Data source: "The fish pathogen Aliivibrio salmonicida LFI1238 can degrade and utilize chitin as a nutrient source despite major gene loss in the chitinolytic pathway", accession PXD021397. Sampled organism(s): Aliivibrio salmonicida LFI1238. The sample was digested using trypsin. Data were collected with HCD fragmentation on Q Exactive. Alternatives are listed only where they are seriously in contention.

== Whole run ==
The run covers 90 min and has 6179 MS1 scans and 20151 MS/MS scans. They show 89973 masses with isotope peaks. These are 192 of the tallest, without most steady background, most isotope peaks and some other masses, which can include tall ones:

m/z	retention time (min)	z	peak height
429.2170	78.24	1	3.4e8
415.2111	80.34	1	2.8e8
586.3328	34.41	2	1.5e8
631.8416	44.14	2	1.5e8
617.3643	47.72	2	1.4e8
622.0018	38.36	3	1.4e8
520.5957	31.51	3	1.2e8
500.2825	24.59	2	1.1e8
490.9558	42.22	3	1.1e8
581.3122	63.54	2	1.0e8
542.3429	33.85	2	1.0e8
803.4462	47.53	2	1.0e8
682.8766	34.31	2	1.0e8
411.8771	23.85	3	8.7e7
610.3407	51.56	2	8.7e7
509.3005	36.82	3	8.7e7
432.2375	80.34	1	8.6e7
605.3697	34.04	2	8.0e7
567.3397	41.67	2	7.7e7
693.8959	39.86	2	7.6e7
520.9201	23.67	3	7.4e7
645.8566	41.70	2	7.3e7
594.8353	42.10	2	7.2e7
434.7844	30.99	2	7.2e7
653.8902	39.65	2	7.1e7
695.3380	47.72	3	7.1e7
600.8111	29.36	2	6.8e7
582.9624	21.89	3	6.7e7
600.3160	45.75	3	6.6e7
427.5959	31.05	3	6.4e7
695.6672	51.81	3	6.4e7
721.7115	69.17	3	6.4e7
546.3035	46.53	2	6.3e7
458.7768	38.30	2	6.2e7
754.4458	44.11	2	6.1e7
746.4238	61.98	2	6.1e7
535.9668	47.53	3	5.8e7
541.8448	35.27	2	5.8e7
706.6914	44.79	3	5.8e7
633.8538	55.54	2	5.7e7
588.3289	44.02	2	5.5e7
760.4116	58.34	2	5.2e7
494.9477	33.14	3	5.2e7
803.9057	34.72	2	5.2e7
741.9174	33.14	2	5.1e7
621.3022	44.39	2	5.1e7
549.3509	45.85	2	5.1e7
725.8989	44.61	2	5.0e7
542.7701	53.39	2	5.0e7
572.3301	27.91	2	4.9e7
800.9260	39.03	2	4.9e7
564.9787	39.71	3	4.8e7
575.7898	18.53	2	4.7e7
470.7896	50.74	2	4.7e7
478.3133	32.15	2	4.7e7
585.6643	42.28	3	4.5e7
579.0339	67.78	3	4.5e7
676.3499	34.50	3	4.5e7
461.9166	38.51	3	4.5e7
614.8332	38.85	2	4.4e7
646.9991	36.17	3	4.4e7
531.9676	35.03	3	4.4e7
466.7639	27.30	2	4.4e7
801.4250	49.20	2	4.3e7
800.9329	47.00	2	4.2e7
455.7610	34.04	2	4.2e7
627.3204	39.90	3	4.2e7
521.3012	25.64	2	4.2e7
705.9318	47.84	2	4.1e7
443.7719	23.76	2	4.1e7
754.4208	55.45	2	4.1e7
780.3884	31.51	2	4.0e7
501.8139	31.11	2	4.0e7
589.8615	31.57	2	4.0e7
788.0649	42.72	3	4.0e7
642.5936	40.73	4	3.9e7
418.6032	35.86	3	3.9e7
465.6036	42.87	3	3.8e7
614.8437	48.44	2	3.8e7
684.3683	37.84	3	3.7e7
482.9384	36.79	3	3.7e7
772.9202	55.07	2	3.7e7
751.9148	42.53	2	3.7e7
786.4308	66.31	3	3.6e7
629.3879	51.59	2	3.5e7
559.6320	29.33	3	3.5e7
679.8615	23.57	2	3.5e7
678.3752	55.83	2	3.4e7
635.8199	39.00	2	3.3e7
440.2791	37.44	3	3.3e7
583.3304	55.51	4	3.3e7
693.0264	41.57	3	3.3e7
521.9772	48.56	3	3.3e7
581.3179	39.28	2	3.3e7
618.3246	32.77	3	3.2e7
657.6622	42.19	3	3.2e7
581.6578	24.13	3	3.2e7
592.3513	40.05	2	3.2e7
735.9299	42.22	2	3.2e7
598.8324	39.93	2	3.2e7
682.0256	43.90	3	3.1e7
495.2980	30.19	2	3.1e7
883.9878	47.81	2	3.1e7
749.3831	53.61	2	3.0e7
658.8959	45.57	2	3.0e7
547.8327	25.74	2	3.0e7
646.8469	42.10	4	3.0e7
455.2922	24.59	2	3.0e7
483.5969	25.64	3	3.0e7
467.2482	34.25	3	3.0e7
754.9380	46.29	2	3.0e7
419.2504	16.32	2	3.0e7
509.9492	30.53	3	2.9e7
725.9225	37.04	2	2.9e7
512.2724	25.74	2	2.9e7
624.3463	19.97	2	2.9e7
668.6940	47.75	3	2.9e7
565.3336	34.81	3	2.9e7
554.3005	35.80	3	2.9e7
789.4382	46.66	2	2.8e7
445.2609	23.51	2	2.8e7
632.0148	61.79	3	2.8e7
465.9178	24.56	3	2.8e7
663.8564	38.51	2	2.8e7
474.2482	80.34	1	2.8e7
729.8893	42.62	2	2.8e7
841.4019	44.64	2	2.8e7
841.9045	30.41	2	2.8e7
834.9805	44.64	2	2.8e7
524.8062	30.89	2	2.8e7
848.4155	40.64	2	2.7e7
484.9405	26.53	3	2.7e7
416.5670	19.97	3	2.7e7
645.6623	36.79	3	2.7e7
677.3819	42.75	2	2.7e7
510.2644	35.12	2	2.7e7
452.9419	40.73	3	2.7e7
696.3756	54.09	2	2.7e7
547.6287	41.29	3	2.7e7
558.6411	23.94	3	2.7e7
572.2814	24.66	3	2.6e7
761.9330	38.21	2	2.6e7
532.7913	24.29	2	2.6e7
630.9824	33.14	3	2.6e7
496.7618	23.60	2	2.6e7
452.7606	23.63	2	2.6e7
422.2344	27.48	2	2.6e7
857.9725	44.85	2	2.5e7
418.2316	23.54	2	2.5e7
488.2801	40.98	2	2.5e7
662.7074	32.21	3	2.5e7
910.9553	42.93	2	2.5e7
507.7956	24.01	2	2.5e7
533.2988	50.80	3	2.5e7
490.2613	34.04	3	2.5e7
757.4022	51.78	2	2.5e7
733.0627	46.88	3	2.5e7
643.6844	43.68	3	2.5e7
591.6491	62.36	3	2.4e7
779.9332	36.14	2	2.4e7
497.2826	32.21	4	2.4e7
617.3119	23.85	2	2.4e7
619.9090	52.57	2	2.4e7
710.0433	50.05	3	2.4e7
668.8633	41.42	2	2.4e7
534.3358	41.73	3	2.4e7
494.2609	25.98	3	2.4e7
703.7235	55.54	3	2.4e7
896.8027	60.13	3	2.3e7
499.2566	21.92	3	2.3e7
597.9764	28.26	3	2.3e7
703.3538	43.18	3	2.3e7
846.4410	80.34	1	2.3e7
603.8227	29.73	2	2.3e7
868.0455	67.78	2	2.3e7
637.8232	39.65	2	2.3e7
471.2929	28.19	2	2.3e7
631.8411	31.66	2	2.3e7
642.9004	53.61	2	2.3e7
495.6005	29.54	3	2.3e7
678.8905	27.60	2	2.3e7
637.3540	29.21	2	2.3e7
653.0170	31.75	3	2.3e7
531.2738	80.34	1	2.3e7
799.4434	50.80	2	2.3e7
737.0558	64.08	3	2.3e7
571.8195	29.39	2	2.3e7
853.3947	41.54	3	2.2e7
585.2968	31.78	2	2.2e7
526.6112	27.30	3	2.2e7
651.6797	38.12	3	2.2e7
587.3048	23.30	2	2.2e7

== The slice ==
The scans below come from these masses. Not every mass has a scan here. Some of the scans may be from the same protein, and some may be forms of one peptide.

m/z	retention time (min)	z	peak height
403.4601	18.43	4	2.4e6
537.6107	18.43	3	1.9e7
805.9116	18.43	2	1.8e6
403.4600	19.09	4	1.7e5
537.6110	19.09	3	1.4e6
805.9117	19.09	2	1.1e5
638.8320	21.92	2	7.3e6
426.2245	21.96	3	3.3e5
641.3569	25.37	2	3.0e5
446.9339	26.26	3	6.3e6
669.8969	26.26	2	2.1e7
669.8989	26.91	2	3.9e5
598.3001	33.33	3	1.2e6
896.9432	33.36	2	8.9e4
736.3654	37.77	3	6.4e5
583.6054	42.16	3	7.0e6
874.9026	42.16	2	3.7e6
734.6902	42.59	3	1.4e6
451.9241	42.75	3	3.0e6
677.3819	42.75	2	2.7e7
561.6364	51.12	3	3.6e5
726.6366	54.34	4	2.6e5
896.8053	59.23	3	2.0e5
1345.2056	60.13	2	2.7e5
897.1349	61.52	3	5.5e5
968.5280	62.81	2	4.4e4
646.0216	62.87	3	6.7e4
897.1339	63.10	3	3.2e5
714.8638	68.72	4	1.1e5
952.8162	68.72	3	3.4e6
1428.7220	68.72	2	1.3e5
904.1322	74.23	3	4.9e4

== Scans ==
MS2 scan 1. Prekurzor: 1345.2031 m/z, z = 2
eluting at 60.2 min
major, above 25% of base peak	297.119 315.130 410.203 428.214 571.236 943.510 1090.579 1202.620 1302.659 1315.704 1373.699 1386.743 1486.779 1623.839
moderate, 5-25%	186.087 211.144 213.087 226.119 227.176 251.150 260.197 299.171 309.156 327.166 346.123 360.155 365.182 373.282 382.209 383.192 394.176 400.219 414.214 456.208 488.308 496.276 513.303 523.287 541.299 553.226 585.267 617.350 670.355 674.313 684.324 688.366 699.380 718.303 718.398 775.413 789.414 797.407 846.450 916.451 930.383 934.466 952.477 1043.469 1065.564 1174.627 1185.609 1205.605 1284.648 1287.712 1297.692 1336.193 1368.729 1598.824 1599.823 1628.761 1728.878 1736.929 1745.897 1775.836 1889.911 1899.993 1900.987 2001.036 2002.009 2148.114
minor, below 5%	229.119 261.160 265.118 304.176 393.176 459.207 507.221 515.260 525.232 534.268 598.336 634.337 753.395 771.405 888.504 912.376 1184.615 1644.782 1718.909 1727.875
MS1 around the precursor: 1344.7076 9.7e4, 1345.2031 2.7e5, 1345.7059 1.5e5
Identified fragments: {"186.087": "GQ internal", "213.087": "PD internal", "226.119": "PQ internal", "227.176": "IL internal", "229.119": "DL internal", "251.150": "LH internal", "260.197": "y2", "261.160": "LF internal", "265.118": "TY internal", "297.119": "b3-H2O", "299.171": "GQI internal", "309.156": "PQT-H2O internal", "315.130": "b3", "327.166": "PQT internal", "346.123": "TED internal", "360.155": "PDF internal", "373.282": "y3", "400.219": "a4", "410.203": "b4-H2O", "414.214": "YLH internal", "428.214": "b4", "456.208": "PQTE internal", "459.207": "TEDL internal", "488.308": "y4", "513.303": "a5", "515.260": "TYLH internal", "523.287": "b5-H2O", "541.299": "b5", "571.236": "PQTED internal", "585.267": "PDFPQ internal", "617.350": "y5", "670.355": "b6-H2O", "684.324": "PQTEDL internal", "688.366": "b6", "718.398": "y6", "771.405": "b7-H2O", "789.414": "b7", "846.450": "y7", "934.466": "b8-H2O", "943.510": "y8", "952.477": "b8", "1065.564": "b9", "1090.579": "y9", "1174.627": "a10", "1184.615": "b10-H2O", "1185.609": "b10-H2O isotope", "1202.620": "b10", "1205.605": "y10", "1284.648": "y11-H2O", "1287.712": "a11", "1297.692": "b11-H2O", "1302.659": "y11", "1315.704": "b11", "1336.193": "precursor-NH3^2+", "1368.729": "b12-H2O", "1373.699": "y12", "1386.743": "b12", "1486.779": "y13", "1598.824": "b14", "1599.823": "b14 isotope", "1623.839": "y14", "1718.909": "y15-H2O", "1727.875": "b15-H2O", "1728.878": "b15-NH3", "1736.929": "y15", "1745.897": "b15", "1899.993": "y16", "1900.987": "y16 isotope", "2001.036": "y17", "2148.114": "y18"}
Potential peptides:
  EGQILFTYLHLAPDFPQTEDLIK picked at isotope +1, 0.99

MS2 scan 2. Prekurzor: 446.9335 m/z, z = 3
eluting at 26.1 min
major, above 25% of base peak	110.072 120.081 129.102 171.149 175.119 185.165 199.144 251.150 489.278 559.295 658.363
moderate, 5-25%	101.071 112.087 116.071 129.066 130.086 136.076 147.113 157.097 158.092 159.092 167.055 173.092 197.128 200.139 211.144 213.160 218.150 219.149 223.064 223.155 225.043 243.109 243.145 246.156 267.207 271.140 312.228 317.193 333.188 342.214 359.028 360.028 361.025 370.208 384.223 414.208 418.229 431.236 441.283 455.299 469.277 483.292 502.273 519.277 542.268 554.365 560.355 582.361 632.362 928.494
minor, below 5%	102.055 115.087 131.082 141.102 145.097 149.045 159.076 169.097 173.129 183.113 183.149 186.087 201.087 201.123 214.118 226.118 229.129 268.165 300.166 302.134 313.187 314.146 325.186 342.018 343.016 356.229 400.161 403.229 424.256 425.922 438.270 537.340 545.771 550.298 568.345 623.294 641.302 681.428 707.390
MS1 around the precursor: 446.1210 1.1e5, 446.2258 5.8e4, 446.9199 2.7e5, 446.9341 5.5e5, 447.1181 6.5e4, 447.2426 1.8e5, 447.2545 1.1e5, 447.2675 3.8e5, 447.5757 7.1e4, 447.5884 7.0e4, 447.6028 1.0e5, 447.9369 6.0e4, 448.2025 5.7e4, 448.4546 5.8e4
Identified fragments: {"112.087": "imm. R-NH3", "158.092": "y1-NH3", "171.149": "a2", "175.119": "y1", "199.144": "b2", "214.118": "VGG internal", "229.129": "y2-NH3", "243.109": "GAN internal", "246.156": "y2", "271.140": "VGGG internal", "300.166": "y3-NH3", "312.228": "b3", "313.187": "GGVV internal", "314.146": "GANA internal", "317.193": "y3", "414.208": "y4-NH3", "431.236": "y4", "502.273": "y5", "542.268": "y6-NH3", "554.365": "a7", "559.295": "y6", "582.361": "b7", "658.363": "y7", "681.428": "b8", "928.494": "y11"}
Potential peptides:
  VVIVGGGVVGANAAR, 0.99
Probable co-eluting peptide: HLPVLM(ox)ITAEAK [z=3] - y1 147.113, y2 218.150, b2 251.150, y4 418.229, y5 519.277, b5 560.355, y6 632.362, b6 707.390

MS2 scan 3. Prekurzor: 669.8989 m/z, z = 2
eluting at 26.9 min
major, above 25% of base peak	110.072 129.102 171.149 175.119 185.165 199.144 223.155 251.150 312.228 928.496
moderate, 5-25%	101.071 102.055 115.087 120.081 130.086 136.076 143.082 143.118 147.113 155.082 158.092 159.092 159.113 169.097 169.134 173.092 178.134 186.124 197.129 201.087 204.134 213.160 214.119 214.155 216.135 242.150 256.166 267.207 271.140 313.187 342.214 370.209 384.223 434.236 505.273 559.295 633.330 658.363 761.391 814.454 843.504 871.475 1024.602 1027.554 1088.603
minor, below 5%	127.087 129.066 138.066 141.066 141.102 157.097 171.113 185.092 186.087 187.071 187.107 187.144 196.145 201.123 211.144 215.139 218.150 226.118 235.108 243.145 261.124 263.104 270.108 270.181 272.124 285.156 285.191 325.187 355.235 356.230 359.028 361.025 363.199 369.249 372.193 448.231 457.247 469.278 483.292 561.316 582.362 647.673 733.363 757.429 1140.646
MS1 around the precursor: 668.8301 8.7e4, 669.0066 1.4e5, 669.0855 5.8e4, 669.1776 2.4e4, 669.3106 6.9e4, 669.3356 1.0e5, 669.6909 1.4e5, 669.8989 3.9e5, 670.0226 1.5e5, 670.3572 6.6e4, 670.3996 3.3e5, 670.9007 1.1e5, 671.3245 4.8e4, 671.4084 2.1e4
Same neutral mass as scan 2, at another charge. Shared peaks include scan 2's b2, b3, b7, y1, y6, y7 and y11.
Identified fragments: {"158.092": "y1-NH3", "171.149": "a2", "175.119": "y1", "199.144": "b2", "214.119": "VGG internal", "256.166": "GVV internal", "270.181": "IVG internal", "271.140": "VGGG internal", "312.228": "b3", "369.249": "VIVG internal", "559.295": "y6", "582.362": "b7", "658.363": "y7", "757.429": "y8", "814.454": "y9", "871.475": "y10", "928.496": "y11", "1140.646": "y13"}
Potential peptides:
  VVIVGGGVVGANAAR, 0.99
Probable co-eluting peptide: SKPSAPYITSTLQQAASTR [z=3] - b2 216.135, b3 313.187, y3 363.199, y4 434.236, y5 505.273, y6 633.330, y7 761.391

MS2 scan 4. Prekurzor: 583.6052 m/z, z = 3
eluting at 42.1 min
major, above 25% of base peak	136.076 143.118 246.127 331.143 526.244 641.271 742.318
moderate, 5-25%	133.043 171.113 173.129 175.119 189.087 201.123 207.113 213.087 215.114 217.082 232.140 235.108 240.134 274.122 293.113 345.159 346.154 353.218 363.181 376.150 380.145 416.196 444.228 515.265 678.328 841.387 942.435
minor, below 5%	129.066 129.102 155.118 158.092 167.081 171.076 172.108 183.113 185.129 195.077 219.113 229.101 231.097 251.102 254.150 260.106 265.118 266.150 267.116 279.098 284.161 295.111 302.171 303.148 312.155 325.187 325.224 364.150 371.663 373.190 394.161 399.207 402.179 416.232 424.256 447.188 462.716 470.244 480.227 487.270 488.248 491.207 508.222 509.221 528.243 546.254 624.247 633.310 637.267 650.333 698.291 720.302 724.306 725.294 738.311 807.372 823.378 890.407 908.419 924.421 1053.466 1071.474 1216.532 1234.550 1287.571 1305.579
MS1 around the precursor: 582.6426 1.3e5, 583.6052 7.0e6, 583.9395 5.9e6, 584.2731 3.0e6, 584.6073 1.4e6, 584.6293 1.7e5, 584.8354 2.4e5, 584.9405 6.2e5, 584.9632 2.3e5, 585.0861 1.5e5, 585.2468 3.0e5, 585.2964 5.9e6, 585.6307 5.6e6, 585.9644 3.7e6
Identified fragments: {"133.043": "imm. C(cam)", "136.076": "imm. Y", "143.118": "a2", "158.092": "y1-NH3", "171.113": "b2", "173.129": "TV-CO internal", "175.119": "y1", "183.113": "TV-H2O internal", "185.129": "IA internal", "189.087": "TD-CO internal", "201.123": "TV internal", "207.113": "AY-CO internal", "213.087": "ET-H2O internal", "215.114": "y2-NH3", "217.082": "TD internal", "231.097": "ET internal", "232.140": "y2", "235.108": "AY internal", "246.127": "C(cam)I-CO internal", "251.102": "DY-CO internal", "260.106": "VC(cam) internal", "265.118": "YE-CO internal", "267.116": "YM-CO internal", "274.122": "C(cam)I internal", "279.098": "DY internal", "284.161": "TVT-H2O internal", "293.113": "YE internal", "295.111": "YM internal", "302.171": "TVT internal", "303.148": "a3", "331.143": "b3", "345.159": "C(cam)IA internal", "346.154": "y3-NH3", "363.181": "y3", "364.150": "AYE internal", "371.663": "y6^2+", "373.190": "VC(cam)I internal", "376.150": "YET-H2O internal", "380.145": "TDY internal", "394.161": "YET internal", "416.232": "a4", "444.228": "b4", "462.716": "y8-H2O^2+", "487.270": "a5", "508.222": "C(cam)IAY internal", "509.221": "y4-NH3", "515.265": "b5", "526.244": "y4", "624.247": "y5-NH3", "641.271": "y5", "650.333": "a6", "678.328": "b6", "724.306": "y6-H2O", "725.294": "y6-NH3", "742.318": "y6", "807.372": "b7", "823.378": "y7-H2O", "841.387": "y7", "890.407": "b8-H2O", "908.419": "b8", "924.421": "y8-H2O", "942.435": "y8", "1053.466": "y9-H2O", "1071.474": "y9", "1216.532": "y10-H2O", "1234.550": "y10", "1287.571": "y11-H2O", "1305.579": "y11"}
Potential peptides:
  AVC(cam)IAYETVTDYMGR, 0.99

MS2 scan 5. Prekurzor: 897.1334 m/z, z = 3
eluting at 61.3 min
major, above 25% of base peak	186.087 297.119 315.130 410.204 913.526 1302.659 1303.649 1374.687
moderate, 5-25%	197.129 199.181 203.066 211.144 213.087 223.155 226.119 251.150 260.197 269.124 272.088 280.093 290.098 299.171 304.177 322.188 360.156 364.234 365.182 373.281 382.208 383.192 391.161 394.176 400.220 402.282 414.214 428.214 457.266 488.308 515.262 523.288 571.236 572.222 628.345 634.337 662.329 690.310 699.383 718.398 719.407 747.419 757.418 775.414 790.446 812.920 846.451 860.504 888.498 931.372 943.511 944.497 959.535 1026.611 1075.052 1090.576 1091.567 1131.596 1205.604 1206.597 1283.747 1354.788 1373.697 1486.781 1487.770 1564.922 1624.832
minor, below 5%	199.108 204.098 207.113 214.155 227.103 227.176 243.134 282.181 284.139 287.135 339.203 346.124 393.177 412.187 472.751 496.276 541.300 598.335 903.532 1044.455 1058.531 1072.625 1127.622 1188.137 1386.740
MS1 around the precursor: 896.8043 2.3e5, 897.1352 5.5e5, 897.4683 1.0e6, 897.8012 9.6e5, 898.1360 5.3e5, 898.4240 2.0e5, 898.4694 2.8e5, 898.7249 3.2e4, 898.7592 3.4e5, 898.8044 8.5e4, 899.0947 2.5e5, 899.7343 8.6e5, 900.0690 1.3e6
Identified fragments: {"260.197": "y2", "282.181": "LAP internal", "287.135": "a3", "297.119": "b3-H2O", "299.171": "GQI internal", "315.130": "b3", "322.188": "HLA internal", "346.124": "TED internal", "360.156": "PDF internal", "364.234": "LHL internal", "373.281": "y3", "394.176": "FTY-H2O internal", "400.220": "a4", "410.204": "b4-H2O", "412.187": "FTY internal", "414.214": "YLH internal", "428.214": "b4", "472.751": "y8^2+", "488.308": "y4", "515.262": "TYLH internal", "523.288": "b5-H2O", "541.300": "b5", "572.222": "PQ(deam)TED internal", "718.398": "y6", "812.920": "y14^2+", "944.497": "y8", "1075.052": "y18^2+", "1091.567": "y9", "1131.596": "y19^2+", "1188.137": "y20^2+", "1206.597": "y10", "1303.649": "y11", "1374.687": "y12", "1386.740": "b12", "1487.770": "y13", "1624.832": "y14"}
Potential peptides:
  EGQILFTYLHLAPDFPQ(deam)TEDLIK, 0.90

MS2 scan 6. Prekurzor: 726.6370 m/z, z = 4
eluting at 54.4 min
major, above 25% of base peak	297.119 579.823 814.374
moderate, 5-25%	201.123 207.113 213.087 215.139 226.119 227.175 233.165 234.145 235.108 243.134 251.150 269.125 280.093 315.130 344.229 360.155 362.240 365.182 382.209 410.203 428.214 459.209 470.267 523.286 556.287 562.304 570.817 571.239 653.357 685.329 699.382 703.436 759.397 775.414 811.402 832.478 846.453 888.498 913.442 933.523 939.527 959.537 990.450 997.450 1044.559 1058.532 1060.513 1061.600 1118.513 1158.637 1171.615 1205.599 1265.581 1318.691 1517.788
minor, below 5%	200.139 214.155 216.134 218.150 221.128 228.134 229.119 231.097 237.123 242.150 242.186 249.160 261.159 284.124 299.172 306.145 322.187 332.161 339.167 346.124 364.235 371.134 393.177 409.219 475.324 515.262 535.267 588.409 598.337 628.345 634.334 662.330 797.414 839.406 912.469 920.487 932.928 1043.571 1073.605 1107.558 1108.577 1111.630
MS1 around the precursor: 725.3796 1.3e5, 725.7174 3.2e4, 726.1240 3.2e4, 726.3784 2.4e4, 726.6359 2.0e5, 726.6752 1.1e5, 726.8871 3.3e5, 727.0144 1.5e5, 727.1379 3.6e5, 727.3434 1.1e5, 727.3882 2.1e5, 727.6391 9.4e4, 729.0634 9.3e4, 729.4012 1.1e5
Against scan 5, this peptide measures about 214.14 Da heavier. Shared peaks include that scan's b3 and b4. Moved by the same mass, divided by the ion's charge: scan 5's y8 to 1158.637 (y10 here), y8^2+ to 579.823 (y10^2+ here), y11 to 1517.788 (y13 here).
Identified fragments: {"216.134": "y2-H2O", "234.145": "y2", "284.124": "APD internal", "297.119": "b3-H2O", "299.172": "GQI internal", "315.130": "b3", "322.187": "HLA internal", "344.229": "y3-H2O", "346.124": "TED internal", "360.155": "PDF internal", "362.240": "y3", "364.235": "LHL internal", "410.203": "b4-H2O", "428.214": "b4", "459.209": "TEDL internal", "475.324": "y4", "515.262": "TYLH internal", "523.286": "b5-H2O", "570.817": "y10-H2O^2+", "571.239": "PQTED internal", "579.823": "y10^2+", "588.409": "y5", "653.357": "y11^2+", "703.436": "y6", "759.397": "y13^2+", "832.478": "y7", "933.523": "y8", "1043.571": "y9-H2O", "1044.559": "y9-NH3", "1108.577": "y19^2+", "1158.637": "y10", "1517.788": "y13"}
Potential peptides:
  EGQILFTYLHLAPDFPQTEDLIKSK, 0.99
Probable co-eluting peptide: ALEEDRFEQFVEEFYAR [z=3] - y3 409.219, y4 556.287, y5 685.329, y6 814.374, y7 913.442, b8 990.450, y8 1060.513, b9 1118.513, b10 1265.581

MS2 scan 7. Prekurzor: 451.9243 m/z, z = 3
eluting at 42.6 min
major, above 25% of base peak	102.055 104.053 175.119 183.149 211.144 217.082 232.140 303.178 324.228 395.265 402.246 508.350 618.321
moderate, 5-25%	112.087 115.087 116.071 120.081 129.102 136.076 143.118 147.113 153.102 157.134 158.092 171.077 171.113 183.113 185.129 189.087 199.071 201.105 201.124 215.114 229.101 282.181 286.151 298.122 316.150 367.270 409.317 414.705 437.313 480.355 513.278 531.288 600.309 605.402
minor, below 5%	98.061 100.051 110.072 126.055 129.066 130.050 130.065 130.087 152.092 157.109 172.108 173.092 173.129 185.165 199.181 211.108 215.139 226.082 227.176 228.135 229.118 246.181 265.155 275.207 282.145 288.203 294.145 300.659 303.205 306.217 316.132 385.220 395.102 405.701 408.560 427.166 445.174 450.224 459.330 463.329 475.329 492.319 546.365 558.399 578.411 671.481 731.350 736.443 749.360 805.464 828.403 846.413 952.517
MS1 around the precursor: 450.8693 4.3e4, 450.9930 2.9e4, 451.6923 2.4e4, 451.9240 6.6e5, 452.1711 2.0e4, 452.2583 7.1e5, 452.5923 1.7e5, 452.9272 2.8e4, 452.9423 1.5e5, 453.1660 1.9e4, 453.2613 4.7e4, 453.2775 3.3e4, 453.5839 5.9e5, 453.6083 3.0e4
Identified fragments: {"102.055": "imm. E", "104.053": "imm. M", "112.087": "imm. R-NH3", "129.066": "AG internal", "143.118": "VA-CO internal", "152.092": "y3^2+", "157.109": "y1-H2O", "157.134": "LA-CO internal", "158.092": "y1-NH3", "171.113": "VA internal", "175.119": "y1", "183.149": "a2", "185.129": "LA internal", "189.087": "SE-CO internal", "199.071": "SE-H2O internal", "199.181": "LL-CO internal", "201.105": "PM-CO internal", "201.124": "EV-CO internal", "211.108": "EV-H2O internal", "211.144": "b2", "215.114": "y2-NH3", "217.082": "SE internal", "227.176": "LL internal", "228.135": "VAG internal", "229.101": "PM internal", "229.118": "EV internal", "232.140": "y2", "282.181": "LAP internal", "286.151": "y3-NH3", "298.122": "PMS-H2O internal", "300.659": "y6-H2O^2+", "303.178": "y3", "306.217": "b3-H2O", "316.132": "PMS internal", "316.150": "SEV internal", "324.228": "b3", "385.220": "y4-NH3", "395.265": "PLLA internal", "402.246": "y4", "409.317": "a4", "414.705": "y8-H2O^2+", "437.313": "b4", "445.174": "PMSE internal", "450.224": "y9-H2O^2+", "480.355": "a5", "492.319": "PLLAP internal", "508.350": "b5", "513.278": "y5-H2O", "531.288": "y5", "600.309": "y6-H2O", "605.402": "b6", "618.321": "y6", "731.350": "y7-H2O", "736.443": "b7", "749.360": "y7", "805.464": "b8-H2O", "828.403": "y8-H2O", "846.413": "y8", "952.517": "b9"}
Potential peptides:
  LPLLAPMSEVAGR, 0.98

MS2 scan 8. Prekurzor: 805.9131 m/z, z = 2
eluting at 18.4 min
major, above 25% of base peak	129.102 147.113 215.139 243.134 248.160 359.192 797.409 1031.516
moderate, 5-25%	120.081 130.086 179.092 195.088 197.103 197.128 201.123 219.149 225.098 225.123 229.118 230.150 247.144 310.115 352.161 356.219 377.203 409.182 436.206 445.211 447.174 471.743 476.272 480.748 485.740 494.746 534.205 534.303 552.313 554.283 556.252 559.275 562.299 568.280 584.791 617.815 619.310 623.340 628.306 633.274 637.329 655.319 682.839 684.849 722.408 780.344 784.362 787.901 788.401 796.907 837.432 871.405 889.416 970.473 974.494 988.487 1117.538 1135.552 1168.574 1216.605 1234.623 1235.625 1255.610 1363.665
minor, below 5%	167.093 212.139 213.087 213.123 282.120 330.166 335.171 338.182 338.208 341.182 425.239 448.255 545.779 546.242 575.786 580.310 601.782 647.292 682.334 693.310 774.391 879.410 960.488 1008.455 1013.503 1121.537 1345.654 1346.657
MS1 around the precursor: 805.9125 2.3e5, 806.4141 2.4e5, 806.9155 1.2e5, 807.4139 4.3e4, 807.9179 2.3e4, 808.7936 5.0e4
Identified fragments: {"120.081": "imm. F", "129.102": "y1-H2O", "130.086": "y1-NH3", "147.113": "y1", "167.093": "HG-CO internal", "195.088": "HG internal", "197.103": "SH-CO internal", "201.123": "IS internal", "215.139": "a2", "219.149": "VF-CO internal", "225.098": "SH internal", "225.123": "b2-H2O", "229.118": "VE internal", "230.150": "y2-H2O", "243.134": "b2", "247.144": "VF internal", "248.160": "y2", "282.120": "SHG internal", "310.115": "GHD internal", "330.166": "VET internal", "338.182": "ISH internal", "338.208": "b3-H2O", "352.161": "HDV internal", "356.219": "b3", "359.192": "y3-H2O", "377.203": "y3", "409.182": "GHDV internal", "425.239": "b4-H2O", "436.206": "b8-H2O^2+", "445.211": "b8^2+", "447.174": "HGHD internal", "476.272": "y4", "485.740": "b9-H2O^2+", "494.746": "b9^2+", "552.313": "a5", "559.275": "b10-H2O^2+", "562.299": "b5-H2O", "568.280": "b10^2+", "575.786": "y10-H2O^2+", "580.310": "b5", "584.791": "y10^2+", "617.815": "b11^2+", "623.340": "y5", "628.306": "y11^2+", "637.329": "b6", "682.334": "b12^2+", "682.839": "b12^2+ isotope", "684.849": "y12^2+", "722.408": "y6", "774.391": "b7", "796.907": "precursor-H2O^2+", "797.409": "precursor-H2O^2+ isotope", "837.432": "y7", "871.405": "b8-H2O", "889.416": "b8", "960.488": "a9", "970.473": "b9-H2O", "974.494": "y8", "988.487": "b9", "1013.503": "y9-H2O", "1031.516": "y9", "1117.538": "b10-H2O", "1135.552": "b10", "1168.574": "y10", "1216.605": "b11-H2O", "1234.623": "b11", "1235.625": "b11 isotope", "1255.610": "y11", "1345.654": "b12-H2O", "1346.657": "b12-H2O isotope", "1363.665": "b12"}
Potential peptides:
  ELISHGHDVFVETK, 0.99

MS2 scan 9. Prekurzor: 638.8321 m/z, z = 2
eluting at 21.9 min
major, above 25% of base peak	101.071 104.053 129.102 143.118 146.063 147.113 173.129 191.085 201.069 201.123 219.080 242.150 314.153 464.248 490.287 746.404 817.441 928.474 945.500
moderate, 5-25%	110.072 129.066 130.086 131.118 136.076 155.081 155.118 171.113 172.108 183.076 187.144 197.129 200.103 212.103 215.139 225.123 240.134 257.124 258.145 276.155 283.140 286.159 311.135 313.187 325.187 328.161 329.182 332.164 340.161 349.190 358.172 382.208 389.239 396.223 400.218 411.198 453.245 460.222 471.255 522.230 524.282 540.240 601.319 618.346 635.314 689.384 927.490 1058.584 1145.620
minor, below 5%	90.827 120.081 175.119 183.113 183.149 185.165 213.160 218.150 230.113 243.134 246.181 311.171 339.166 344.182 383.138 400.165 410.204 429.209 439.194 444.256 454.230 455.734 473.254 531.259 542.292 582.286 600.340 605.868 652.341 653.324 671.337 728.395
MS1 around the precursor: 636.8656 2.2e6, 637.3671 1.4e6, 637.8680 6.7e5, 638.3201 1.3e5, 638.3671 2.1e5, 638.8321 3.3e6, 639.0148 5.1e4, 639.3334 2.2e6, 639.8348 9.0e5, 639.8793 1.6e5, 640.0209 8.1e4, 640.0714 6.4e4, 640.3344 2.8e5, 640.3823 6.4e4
Identified fragments: {"101.071": "imm. Q", "104.053": "imm. M", "129.066": "AG internal", "129.102": "y1-H2O", "130.086": "y1-NH3", "147.113": "y1", "172.108": "QA-CO internal", "173.129": "SI-CO internal", "183.113": "SI-H2O internal", "187.144": "TL-CO internal", "191.085": "a2", "197.129": "TL-H2O internal", "200.103": "QA internal", "201.069": "b2-H2O", "201.123": "SI internal", "212.103": "QT-H2O internal", "215.139": "TL internal", "219.080": "b2", "225.123": "LE-H2O internal", "230.113": "QT internal", "242.150": "IQ internal", "243.134": "LE internal", "257.124": "QAG internal", "258.145": "y2-H2O", "276.155": "y2", "311.171": "SIQ-H2O internal", "313.187": "IQA internal", "314.153": "b3-H2O", "328.161": "QAGA internal", "329.182": "SIQ internal", "332.164": "b3", "344.182": "TLE internal", "358.172": "GAQT internal", "389.239": "y3", "400.218": "y8-H2O^2+", "460.222": "b4", "464.248": "y9-H2O^2+", "473.254": "y9^2+", "490.287": "y4", "531.259": "b5", "600.340": "y5-H2O", "601.319": "y5-NH3", "618.346": "y5", "689.384": "y6", "728.395": "y7-H2O", "746.404": "y7", "817.441": "y8", "927.490": "y9-H2O", "928.474": "y9-NH3", "945.500": "y9", "1058.584": "y10", "1145.620": "y11"}
Potential peptides:
  MSIQAGAQTLEK, 0.99

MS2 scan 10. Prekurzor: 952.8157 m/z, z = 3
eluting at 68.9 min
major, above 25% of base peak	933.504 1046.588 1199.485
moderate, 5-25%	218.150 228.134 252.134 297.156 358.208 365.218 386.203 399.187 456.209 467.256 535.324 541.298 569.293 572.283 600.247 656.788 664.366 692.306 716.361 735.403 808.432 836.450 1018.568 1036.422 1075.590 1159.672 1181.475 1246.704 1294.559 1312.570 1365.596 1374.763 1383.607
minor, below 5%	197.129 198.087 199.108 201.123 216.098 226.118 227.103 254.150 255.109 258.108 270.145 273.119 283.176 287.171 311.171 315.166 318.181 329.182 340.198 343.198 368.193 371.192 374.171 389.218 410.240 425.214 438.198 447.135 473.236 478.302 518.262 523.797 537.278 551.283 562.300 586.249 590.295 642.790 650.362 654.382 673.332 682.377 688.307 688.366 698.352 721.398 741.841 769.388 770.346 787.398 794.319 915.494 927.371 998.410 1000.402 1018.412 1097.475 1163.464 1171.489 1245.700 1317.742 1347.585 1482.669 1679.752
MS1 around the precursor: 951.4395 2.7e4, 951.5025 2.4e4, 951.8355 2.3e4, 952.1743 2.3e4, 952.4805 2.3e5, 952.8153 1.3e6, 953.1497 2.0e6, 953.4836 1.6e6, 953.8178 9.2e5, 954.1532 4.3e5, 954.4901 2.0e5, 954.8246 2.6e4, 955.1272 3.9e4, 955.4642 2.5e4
Identified fragments: {"198.087": "b3-H2O", "199.108": "PT internal", "201.123": "y2-NH3", "216.098": "b3", "218.150": "y2", "228.134": "GIG internal", "252.134": "PTA-H2O internal", "255.109": "b4-H2O", "258.108": "AEG internal", "270.145": "PTA internal", "273.119": "b4", "315.166": "GSGI internal", "318.181": "IGF internal", "329.182": "GASI internal", "358.208": "a5", "365.218": "y3", "368.193": "b5-H2O", "371.192": "AEGI internal", "386.203": "b5", "389.218": "GIFA internal", "399.187": "PTAE internal", "425.214": "b6-H2O", "447.135": "TDDD internal", "456.209": "PTAEG internal", "467.256": "y9^2+", "478.302": "y4", "523.797": "y10^2+", "535.324": "y5", "562.300": "a7", "569.293": "PTAEGI internal", "572.283": "b7-H2O", "590.295": "b7", "650.362": "y13-H2O^2+", "664.366": "y6", "673.332": "b8-H2O", "735.403": "y7", "836.450": "y8", "915.494": "y9-H2O", "933.504": "y9", "1018.412": "b11-H2O", "1036.422": "b11", "1046.588": "y10", "1159.672": "y11", "1171.489": "a12", "1181.475": "b12-H2O", "1199.485": "b12", "1246.704": "y12", "1294.559": "b13-H2O", "1312.570": "b13", "1317.742": "y13", "1365.596": "b14-H2O", "1374.763": "y14", "1383.607": "b14", "1482.669": "b15", "1679.752": "b18-H2O"}
Potential peptides:
  AGSGIGFTDDDYIAVGASILPTAEGIFAK, 0.99

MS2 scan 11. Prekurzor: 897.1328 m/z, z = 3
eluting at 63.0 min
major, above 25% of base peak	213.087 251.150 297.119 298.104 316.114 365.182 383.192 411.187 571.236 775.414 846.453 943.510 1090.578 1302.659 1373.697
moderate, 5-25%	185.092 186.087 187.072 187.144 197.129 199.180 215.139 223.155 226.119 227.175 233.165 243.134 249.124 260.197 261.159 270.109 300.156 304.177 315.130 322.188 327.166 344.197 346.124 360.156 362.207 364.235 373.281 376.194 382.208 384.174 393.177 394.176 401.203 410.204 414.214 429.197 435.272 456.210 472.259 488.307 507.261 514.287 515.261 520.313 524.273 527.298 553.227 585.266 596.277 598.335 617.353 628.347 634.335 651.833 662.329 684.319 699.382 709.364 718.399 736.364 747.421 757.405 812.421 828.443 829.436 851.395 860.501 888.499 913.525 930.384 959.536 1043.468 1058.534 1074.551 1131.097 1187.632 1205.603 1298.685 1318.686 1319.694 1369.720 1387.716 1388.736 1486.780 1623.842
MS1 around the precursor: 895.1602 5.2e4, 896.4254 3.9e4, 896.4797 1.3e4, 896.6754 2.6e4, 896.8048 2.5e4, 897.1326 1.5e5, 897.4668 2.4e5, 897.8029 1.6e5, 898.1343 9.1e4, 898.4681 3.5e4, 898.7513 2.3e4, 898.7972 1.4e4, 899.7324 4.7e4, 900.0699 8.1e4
Same precursor as scan 5, but 2 min later. A modification may sit on another residue here, which would move the fragments between the two sites. The peaks in common include that scan's y2, y3, y4 and y6.
Identified fragments: {"185.092": "PD-CO internal", "187.072": "b2", "187.144": "y3^2+", "199.180": "IL-CO internal", "213.087": "PD internal", "215.139": "Q(deam)I-CO internal", "223.155": "LH-CO internal", "226.119": "PQ internal", "227.175": "IL internal", "233.165": "LF-CO internal", "243.134": "Q(deam)I internal", "249.124": "FT internal", "251.150": "LH internal", "260.197": "y2", "261.159": "LF internal", "298.104": "b3-H2O", "300.156": "GQ(deam)I internal", "316.114": "b3", "322.188": "HLA internal", "327.166": "PQT internal", "344.197": "LFT-H2O internal", "346.124": "TED internal", "360.156": "PDF internal", "362.207": "LFT internal", "364.235": "LHL internal", "373.281": "y3", "401.203": "a4", "411.187": "b4-H2O", "414.214": "YLH internal", "429.197": "b4", "435.272": "LHLA internal", "456.210": "PQTE internal", "472.259": "y8^2+", "488.307": "y4", "515.261": "TYLH internal", "524.273": "b5-H2O", "527.298": "YLHL internal", "571.236": "PQTED internal", "585.266": "PDFPQ internal", "617.353": "y5", "651.833": "y11^2+", "684.319": "PQTEDL internal", "718.399": "y6", "812.421": "y14^2+", "828.443": "y7-H2O", "829.436": "y7-NH3", "846.453": "y7", "943.510": "y8", "1074.551": "y18^2+", "1090.578": "y9", "1131.097": "y19^2+", "1187.632": "y20^2+", "1205.603": "y10", "1298.685": "b11-H2O", "1302.659": "y11", "1369.720": "b12-H2O", "1373.697": "y12", "1387.716": "b12", "1486.780": "y13", "1623.842": "y14"}
Potential peptides:
  EGQ(deam)ILFTYLHLAPDFPQTEDLIK, 0.98

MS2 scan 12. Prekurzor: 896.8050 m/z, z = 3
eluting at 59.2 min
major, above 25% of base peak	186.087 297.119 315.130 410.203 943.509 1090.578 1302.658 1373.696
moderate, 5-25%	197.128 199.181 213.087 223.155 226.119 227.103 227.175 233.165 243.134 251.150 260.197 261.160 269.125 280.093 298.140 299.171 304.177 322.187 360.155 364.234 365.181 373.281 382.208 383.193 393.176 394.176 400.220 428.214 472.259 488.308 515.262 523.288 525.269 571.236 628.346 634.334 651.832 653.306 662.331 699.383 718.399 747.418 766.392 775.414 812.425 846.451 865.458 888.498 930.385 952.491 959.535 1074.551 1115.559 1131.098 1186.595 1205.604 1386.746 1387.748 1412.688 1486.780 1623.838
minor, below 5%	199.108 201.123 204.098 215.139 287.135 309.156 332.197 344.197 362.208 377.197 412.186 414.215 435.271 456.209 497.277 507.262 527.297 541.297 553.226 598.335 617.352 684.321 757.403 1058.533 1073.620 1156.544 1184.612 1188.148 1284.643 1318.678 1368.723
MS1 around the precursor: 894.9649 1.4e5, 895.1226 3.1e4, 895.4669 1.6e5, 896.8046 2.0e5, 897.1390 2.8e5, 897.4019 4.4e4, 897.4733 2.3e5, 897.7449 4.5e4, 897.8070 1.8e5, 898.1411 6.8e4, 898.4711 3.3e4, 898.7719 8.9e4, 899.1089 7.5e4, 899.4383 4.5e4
Compared with scan 11, the neutral mass is about 0.98 Da lighter. Shared peaks include that scan's y11, y11^2+, y12, y13, y14, y14^2+, y18^2+ and y19^2+. Moved by the same mass: scan 11's b3 to 315.130, b4 to 428.214, b12 to 1386.746.
Identified fragments: {"186.087": "GQ internal", "199.181": "IL-CO internal", "213.087": "PD internal", "223.155": "LH-CO internal", "226.119": "PQ internal", "227.175": "IL internal", "233.165": "LF-CO internal", "251.150": "LH internal", "260.197": "y2", "261.160": "LF internal", "287.135": "a3", "297.119": "b3-H2O", "299.171": "GQI internal", "315.130": "b3", "322.187": "HLA internal", "344.197": "LFT-H2O internal", "360.155": "PDF internal", "362.208": "LFT internal", "364.234": "LHL internal", "373.281": "y3", "394.176": "FTY-H2O internal", "400.220": "a4", "410.203": "b4-H2O", "412.186": "FTY internal", "414.215": "YLH internal", "428.214": "b4", "435.271": "LHLA internal", "456.209": "PQTE internal", "472.259": "y8^2+", "488.308": "y4", "515.262": "TYLH internal", "523.288": "b5-H2O", "525.269": "LFTY internal", "527.297": "YLHL internal", "541.297": "b5", "571.236": "PQTED internal", "617.352": "y5", "651.832": "y11^2+", "684.321": "PQTEDL internal", "718.399": "y6", "812.425": "y14^2+", "846.451": "y7", "943.509": "y8", "1074.551": "y18^2+", "1090.578": "y9", "1131.098": "y19^2+", "1184.612": "b10-H2O", "1205.604": "y10", "1284.643": "y11-H2O", "1302.658": "y11", "1368.723": "b12-H2O", "1373.696": "y12", "1386.746": "b12", "1387.748": "b12 isotope", "1486.780": "y13", "1623.838": "y14"}
Potential peptides:
  EGQILFTYLHLAPDFPQTEDLIK, 0.99

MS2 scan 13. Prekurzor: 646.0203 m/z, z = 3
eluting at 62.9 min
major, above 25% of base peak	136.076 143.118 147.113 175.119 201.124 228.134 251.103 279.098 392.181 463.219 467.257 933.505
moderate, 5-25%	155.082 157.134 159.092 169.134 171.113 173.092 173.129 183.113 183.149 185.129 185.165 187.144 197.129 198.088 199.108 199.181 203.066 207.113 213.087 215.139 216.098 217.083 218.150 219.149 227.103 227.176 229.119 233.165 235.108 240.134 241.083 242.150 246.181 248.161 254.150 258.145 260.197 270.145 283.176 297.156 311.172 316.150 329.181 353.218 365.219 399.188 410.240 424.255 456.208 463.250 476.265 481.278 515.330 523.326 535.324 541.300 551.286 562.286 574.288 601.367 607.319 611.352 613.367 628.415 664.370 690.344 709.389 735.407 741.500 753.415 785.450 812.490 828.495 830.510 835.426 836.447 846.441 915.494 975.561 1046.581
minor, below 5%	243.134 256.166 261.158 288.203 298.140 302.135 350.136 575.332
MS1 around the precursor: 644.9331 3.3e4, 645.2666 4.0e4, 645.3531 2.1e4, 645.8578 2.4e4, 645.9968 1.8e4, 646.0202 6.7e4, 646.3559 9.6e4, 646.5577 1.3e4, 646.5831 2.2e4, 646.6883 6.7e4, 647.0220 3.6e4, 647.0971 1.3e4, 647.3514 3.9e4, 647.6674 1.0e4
Compared with scan 10, this peptide measures about 920.39 Da lighter. The peaks in common include scan 10's y3, y5, y6, y7, y8, y9, y9^2+ and y10. Shifted by that mass: that scan's b12 to 279.098 (b2 here), b13 to 392.181 (b3 here), b14 to 463.219 (b4 here), b15 to 562.286 (b5 here).
Identified fragments: {"136.076": "imm. Y", "143.118": "AV-CO internal", "147.113": "y1", "155.082": "TA-H2O internal", "157.134": "IA-CO internal", "171.113": "AV internal", "173.092": "TA internal", "183.113": "y3^2+", "185.129": "IA internal", "198.088": "GAS-H2O internal", "199.108": "PT internal", "199.181": "IL-CO internal", "201.124": "y2-NH3", "216.098": "GAS internal", "218.150": "y2", "227.176": "IL internal", "228.134": "AVG internal", "233.165": "IF-CO internal", "251.103": "a2", "261.158": "IF internal", "270.145": "PTA internal", "279.098": "b2", "302.135": "TAE internal", "329.181": "GASI internal", "365.219": "y3", "392.181": "b3", "399.188": "PTAE internal", "456.208": "PTAEG internal", "463.219": "b4", "467.257": "y9^2+", "535.324": "y5", "562.286": "b5", "664.370": "y6", "690.344": "b7", "735.407": "y7", "836.447": "y8", "915.494": "y9-H2O", "933.505": "y9", "1046.581": "y10"}
Potential peptides:
  DYIAVGASILPTAEGIFAK, 0.99

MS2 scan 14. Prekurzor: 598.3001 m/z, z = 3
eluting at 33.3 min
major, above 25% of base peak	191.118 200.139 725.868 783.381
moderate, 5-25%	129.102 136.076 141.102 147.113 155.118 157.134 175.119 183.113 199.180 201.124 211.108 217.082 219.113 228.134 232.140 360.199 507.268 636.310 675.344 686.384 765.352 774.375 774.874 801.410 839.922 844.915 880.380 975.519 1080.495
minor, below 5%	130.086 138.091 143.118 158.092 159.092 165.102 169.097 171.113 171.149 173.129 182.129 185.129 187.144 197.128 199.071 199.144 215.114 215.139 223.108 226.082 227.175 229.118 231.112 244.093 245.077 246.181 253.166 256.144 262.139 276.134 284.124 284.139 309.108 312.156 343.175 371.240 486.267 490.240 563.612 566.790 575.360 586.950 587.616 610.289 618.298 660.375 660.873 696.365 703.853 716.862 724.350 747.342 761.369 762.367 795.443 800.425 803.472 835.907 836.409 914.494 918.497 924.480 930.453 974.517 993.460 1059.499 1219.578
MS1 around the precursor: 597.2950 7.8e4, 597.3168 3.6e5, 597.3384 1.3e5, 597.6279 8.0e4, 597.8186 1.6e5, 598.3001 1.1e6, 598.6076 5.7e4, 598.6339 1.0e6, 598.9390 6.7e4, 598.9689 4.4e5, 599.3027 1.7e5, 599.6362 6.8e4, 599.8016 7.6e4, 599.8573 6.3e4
Identified fragments: {"158.092": "y1-NH3", "173.129": "SL-CO internal", "175.119": "y1", "183.113": "SL-H2O internal", "187.144": "TL-CO internal", "197.128": "TL-H2O internal", "199.071": "DT-H2O internal", "200.139": "a2", "201.124": "SL internal", "211.108": "b2-NH3", "215.114": "y2-NH3", "215.139": "TL internal", "217.082": "DT internal", "228.134": "b2", "229.118": "LD internal", "232.140": "y2", "245.077": "DE internal", "276.134": "FQ internal", "343.175": "y3-NH3", "360.199": "y3", "371.240": "TLR internal", "486.267": "DTLR internal", "490.240": "y4-NH3", "507.268": "y4", "610.289": "y10-NH3^2+", "618.298": "y5-H2O", "636.310": "y5", "675.344": "y11^2+", "696.365": "b6-NH3", "716.862": "y12-H2O^2+", "725.868": "y12^2+", "747.342": "y6-H2O", "765.352": "y6", "774.375": "y13-H2O^2+", "774.874": "y13-NH3^2+", "783.381": "y13^2+", "800.425": "b7", "839.922": "y14^2+", "880.380": "y7", "993.460": "y8", "1080.495": "y9", "1219.578": "y10-NH3"}
Potential peptides:
  NLDTLRSLDEEFQGR, 0.99

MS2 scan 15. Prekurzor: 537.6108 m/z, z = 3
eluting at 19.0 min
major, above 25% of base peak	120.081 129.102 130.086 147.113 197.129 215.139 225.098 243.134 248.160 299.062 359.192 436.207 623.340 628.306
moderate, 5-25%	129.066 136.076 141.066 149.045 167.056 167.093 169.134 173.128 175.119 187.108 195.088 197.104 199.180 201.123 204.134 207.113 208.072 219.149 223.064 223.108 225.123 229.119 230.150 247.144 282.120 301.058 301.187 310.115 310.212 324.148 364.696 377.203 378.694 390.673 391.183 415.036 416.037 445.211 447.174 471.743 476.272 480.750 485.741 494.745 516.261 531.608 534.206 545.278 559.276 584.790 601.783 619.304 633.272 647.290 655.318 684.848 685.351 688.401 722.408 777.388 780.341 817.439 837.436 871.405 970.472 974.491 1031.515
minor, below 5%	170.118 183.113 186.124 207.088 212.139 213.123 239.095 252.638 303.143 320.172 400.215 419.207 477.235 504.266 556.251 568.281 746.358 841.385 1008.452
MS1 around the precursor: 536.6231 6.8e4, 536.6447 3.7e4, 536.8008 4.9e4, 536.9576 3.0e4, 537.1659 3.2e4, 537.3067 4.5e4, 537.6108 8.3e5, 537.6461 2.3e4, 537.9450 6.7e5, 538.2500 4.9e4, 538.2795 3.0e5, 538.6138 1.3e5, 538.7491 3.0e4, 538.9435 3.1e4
The same neutral mass as scan 8, at another charge. The peaks in common include scan 8's y5, y6, y7, y8, y9, y10^2+, y11^2+ and y12^2+.
Identified fragments: {"120.081": "imm. F", "129.102": "y1-H2O", "130.086": "y1-NH3", "147.113": "y1", "167.093": "HG-CO internal", "173.128": "IS-CO internal", "183.113": "IS-H2O internal", "195.088": "HG internal", "197.104": "SH-CO internal", "201.123": "IS internal", "207.088": "SH-H2O internal", "215.139": "a2", "219.149": "VF-CO internal", "225.098": "SH internal", "225.123": "b2-H2O", "229.119": "VE internal", "230.150": "y2-H2O", "243.134": "b2", "247.144": "VF internal", "248.160": "y2", "282.120": "SHG internal", "310.115": "GHD internal", "359.192": "y3-H2O", "377.203": "y3", "378.694": "b7-H2O^2+", "419.207": "y11^3+", "436.207": "b8-H2O^2+", "445.211": "b8^2+", "447.174": "HGHD internal", "476.272": "y4", "477.235": "FVET internal", "485.741": "b9-H2O^2+", "494.745": "b9^2+", "516.261": "y9^2+", "531.608": "precursor-H2O^3+", "559.276": "b10-H2O^2+", "568.281": "b10^2+", "584.790": "y10^2+", "619.304": "y11-H2O^2+", "623.340": "y5", "628.306": "y11^2+", "684.848": "y12^2+", "685.351": "y12^2+ isotope", "722.408": "y6", "837.436": "y7", "871.405": "b8-H2O", "970.472": "b9-H2O", "974.491": "y8", "1031.515": "y9"}
Potential peptides:
  ELISHGHDVFVETK, 0.99

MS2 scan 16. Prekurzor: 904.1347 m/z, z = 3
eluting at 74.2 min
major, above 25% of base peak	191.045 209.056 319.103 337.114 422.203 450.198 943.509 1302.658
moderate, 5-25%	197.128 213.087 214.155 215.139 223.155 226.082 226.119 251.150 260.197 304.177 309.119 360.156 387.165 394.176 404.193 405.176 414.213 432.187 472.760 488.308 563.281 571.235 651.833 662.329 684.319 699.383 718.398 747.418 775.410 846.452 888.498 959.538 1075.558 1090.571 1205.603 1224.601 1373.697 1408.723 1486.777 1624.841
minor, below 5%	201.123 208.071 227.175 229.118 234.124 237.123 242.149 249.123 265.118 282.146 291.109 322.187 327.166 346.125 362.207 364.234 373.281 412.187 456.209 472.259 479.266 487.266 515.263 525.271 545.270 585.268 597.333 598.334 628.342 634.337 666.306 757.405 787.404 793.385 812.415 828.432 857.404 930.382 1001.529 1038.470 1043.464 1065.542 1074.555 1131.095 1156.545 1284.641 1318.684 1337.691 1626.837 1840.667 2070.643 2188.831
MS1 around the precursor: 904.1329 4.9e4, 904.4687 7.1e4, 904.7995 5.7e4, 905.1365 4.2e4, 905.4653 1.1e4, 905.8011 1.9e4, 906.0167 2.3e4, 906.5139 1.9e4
Relative to scan 12, the neutral mass is about 21.99 Da heavier. Recurring here: that scan's y10, y11, y11^2+, y12, y13, y14^2+, y18^2+ and y19^2+. Moved by the same mass: that scan's b3 to 337.114, b4 to 450.198, b5 to 563.281, b12 to 1408.723.
Identified fragments: {"191.045": "b2-H2O", "201.123": "DL-CO internal", "209.056": "b2", "213.087": "PD internal", "214.155": "QI-CO internal", "223.155": "LH-CO internal", "226.119": "PQ internal", "227.175": "IL internal", "229.118": "DL internal", "237.123": "TY-CO internal", "242.149": "QI internal", "249.123": "FT internal", "251.150": "LH internal", "260.197": "y2", "265.118": "TY internal", "309.119": "a3", "319.103": "b3-H2O", "322.187": "HLA internal", "327.166": "PQT internal", "337.114": "b3", "346.125": "TED internal", "360.156": "PDF internal", "362.207": "LFT internal", "364.234": "LHL internal", "373.281": "y3", "394.176": "FTY-H2O internal", "412.187": "FTY internal", "414.213": "YLH internal", "422.203": "a4", "432.187": "b4-H2O", "450.198": "b4", "456.209": "PQTE internal", "472.259": "y8^2+", "488.308": "y4", "515.263": "TYLH internal", "525.271": "LFTY internal", "545.270": "b5-H2O", "563.281": "b5", "571.235": "PQTED internal", "585.268": "PDFPQ internal", "651.833": "y11^2+", "684.319": "PQTEDL internal", "718.398": "y6", "793.385": "b7-H2O", "812.415": "y14^2+", "846.452": "y7", "943.509": "y8", "1065.542": "y18-H2O^2+", "1074.555": "y18^2+", "1090.571": "y9", "1131.095": "y19^2+", "1205.603": "y10", "1224.601": "b10", "1284.641": "y11-H2O", "1302.658": "y11", "1337.691": "b11", "1373.697": "y12", "1408.723": "b12", "1486.777": "y13"}
Potential peptides:
  EGQILFTYLHLAPDFPQTEDLIK plus a sodium ion in place of a proton (+21.982 Da), site not determined, 0.90

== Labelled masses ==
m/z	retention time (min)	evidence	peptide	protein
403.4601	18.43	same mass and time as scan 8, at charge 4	ELISHGHDVFVETK	aladh
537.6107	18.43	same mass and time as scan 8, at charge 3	ELISHGHDVFVETK	aladh
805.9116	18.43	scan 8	ELISHGHDVFVETK	aladh
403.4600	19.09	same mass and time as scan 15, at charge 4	ELISHGHDVFVETK	aladh
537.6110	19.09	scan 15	ELISHGHDVFVETK	aladh
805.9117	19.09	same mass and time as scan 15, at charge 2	ELISHGHDVFVETK	aladh
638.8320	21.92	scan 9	MSIQAGAQTLEK	aladh
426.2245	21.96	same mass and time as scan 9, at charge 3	MSIQAGAQTLEK	aladh
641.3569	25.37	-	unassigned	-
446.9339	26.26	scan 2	VVIVGGGVVGANAAR	aladh
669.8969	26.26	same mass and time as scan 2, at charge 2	VVIVGGGVVGANAAR	aladh
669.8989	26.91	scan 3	VVIVGGGVVGANAAR	aladh
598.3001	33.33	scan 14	NLDTLRSLDEEFQGR	aladh
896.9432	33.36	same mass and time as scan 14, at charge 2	NLDTLRSLDEEFQGR	aladh
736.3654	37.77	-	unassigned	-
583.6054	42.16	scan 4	AVC(cam)IAYETVTDYMGR	aladh
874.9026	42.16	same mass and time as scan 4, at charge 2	AVC(cam)IAYETVTDYMGR	aladh
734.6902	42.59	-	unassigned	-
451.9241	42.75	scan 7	LPLLAPMSEVAGR	aladh
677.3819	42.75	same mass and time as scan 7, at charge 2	LPLLAPMSEVAGR	aladh
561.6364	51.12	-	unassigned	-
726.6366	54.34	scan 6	EGQILFTYLHLAPDFPQTEDLIKSK	aladh
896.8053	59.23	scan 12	EGQILFTYLHLAPDFPQTEDLIK	aladh
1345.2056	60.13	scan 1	EGQILFTYLHLAPDFPQTEDLIK picked at isotope +1	aladh
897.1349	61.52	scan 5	EGQILFTYLHLAPDFPQ(deam)TEDLIK	aladh
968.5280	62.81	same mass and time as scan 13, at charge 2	DYIAVGASILPTAEGIFAK	aladh
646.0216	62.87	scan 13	DYIAVGASILPTAEGIFAK	aladh
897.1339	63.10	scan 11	EGQ(deam)ILFTYLHLAPDFPQTEDLIK	aladh
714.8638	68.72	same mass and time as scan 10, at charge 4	AGSGIGFTDDDYIAVGASILPTAEGIFAK	aladh
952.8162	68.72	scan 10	AGSGIGFTDDDYIAVGASILPTAEGIFAK	aladh
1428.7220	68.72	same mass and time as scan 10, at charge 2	AGSGIGFTDDDYIAVGASILPTAEGIFAK	aladh
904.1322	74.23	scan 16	EGQILFTYLHLAPDFPQTEDLIK and a sodium ion in place of a proton (+21.982 Da), position not fixed by the fragments	aladh

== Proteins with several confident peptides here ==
- Scans 1, 2, 3, 4, 5, 6, 7, 8, 9, 10, 11, 12, 13, 14, 15 and 16: 10 peptides of Alanine dehydrogenase (aladh, B6ENN0). These scans cover residues 25-67, 87-151, 171-185 and 200-214 of its 372 residues.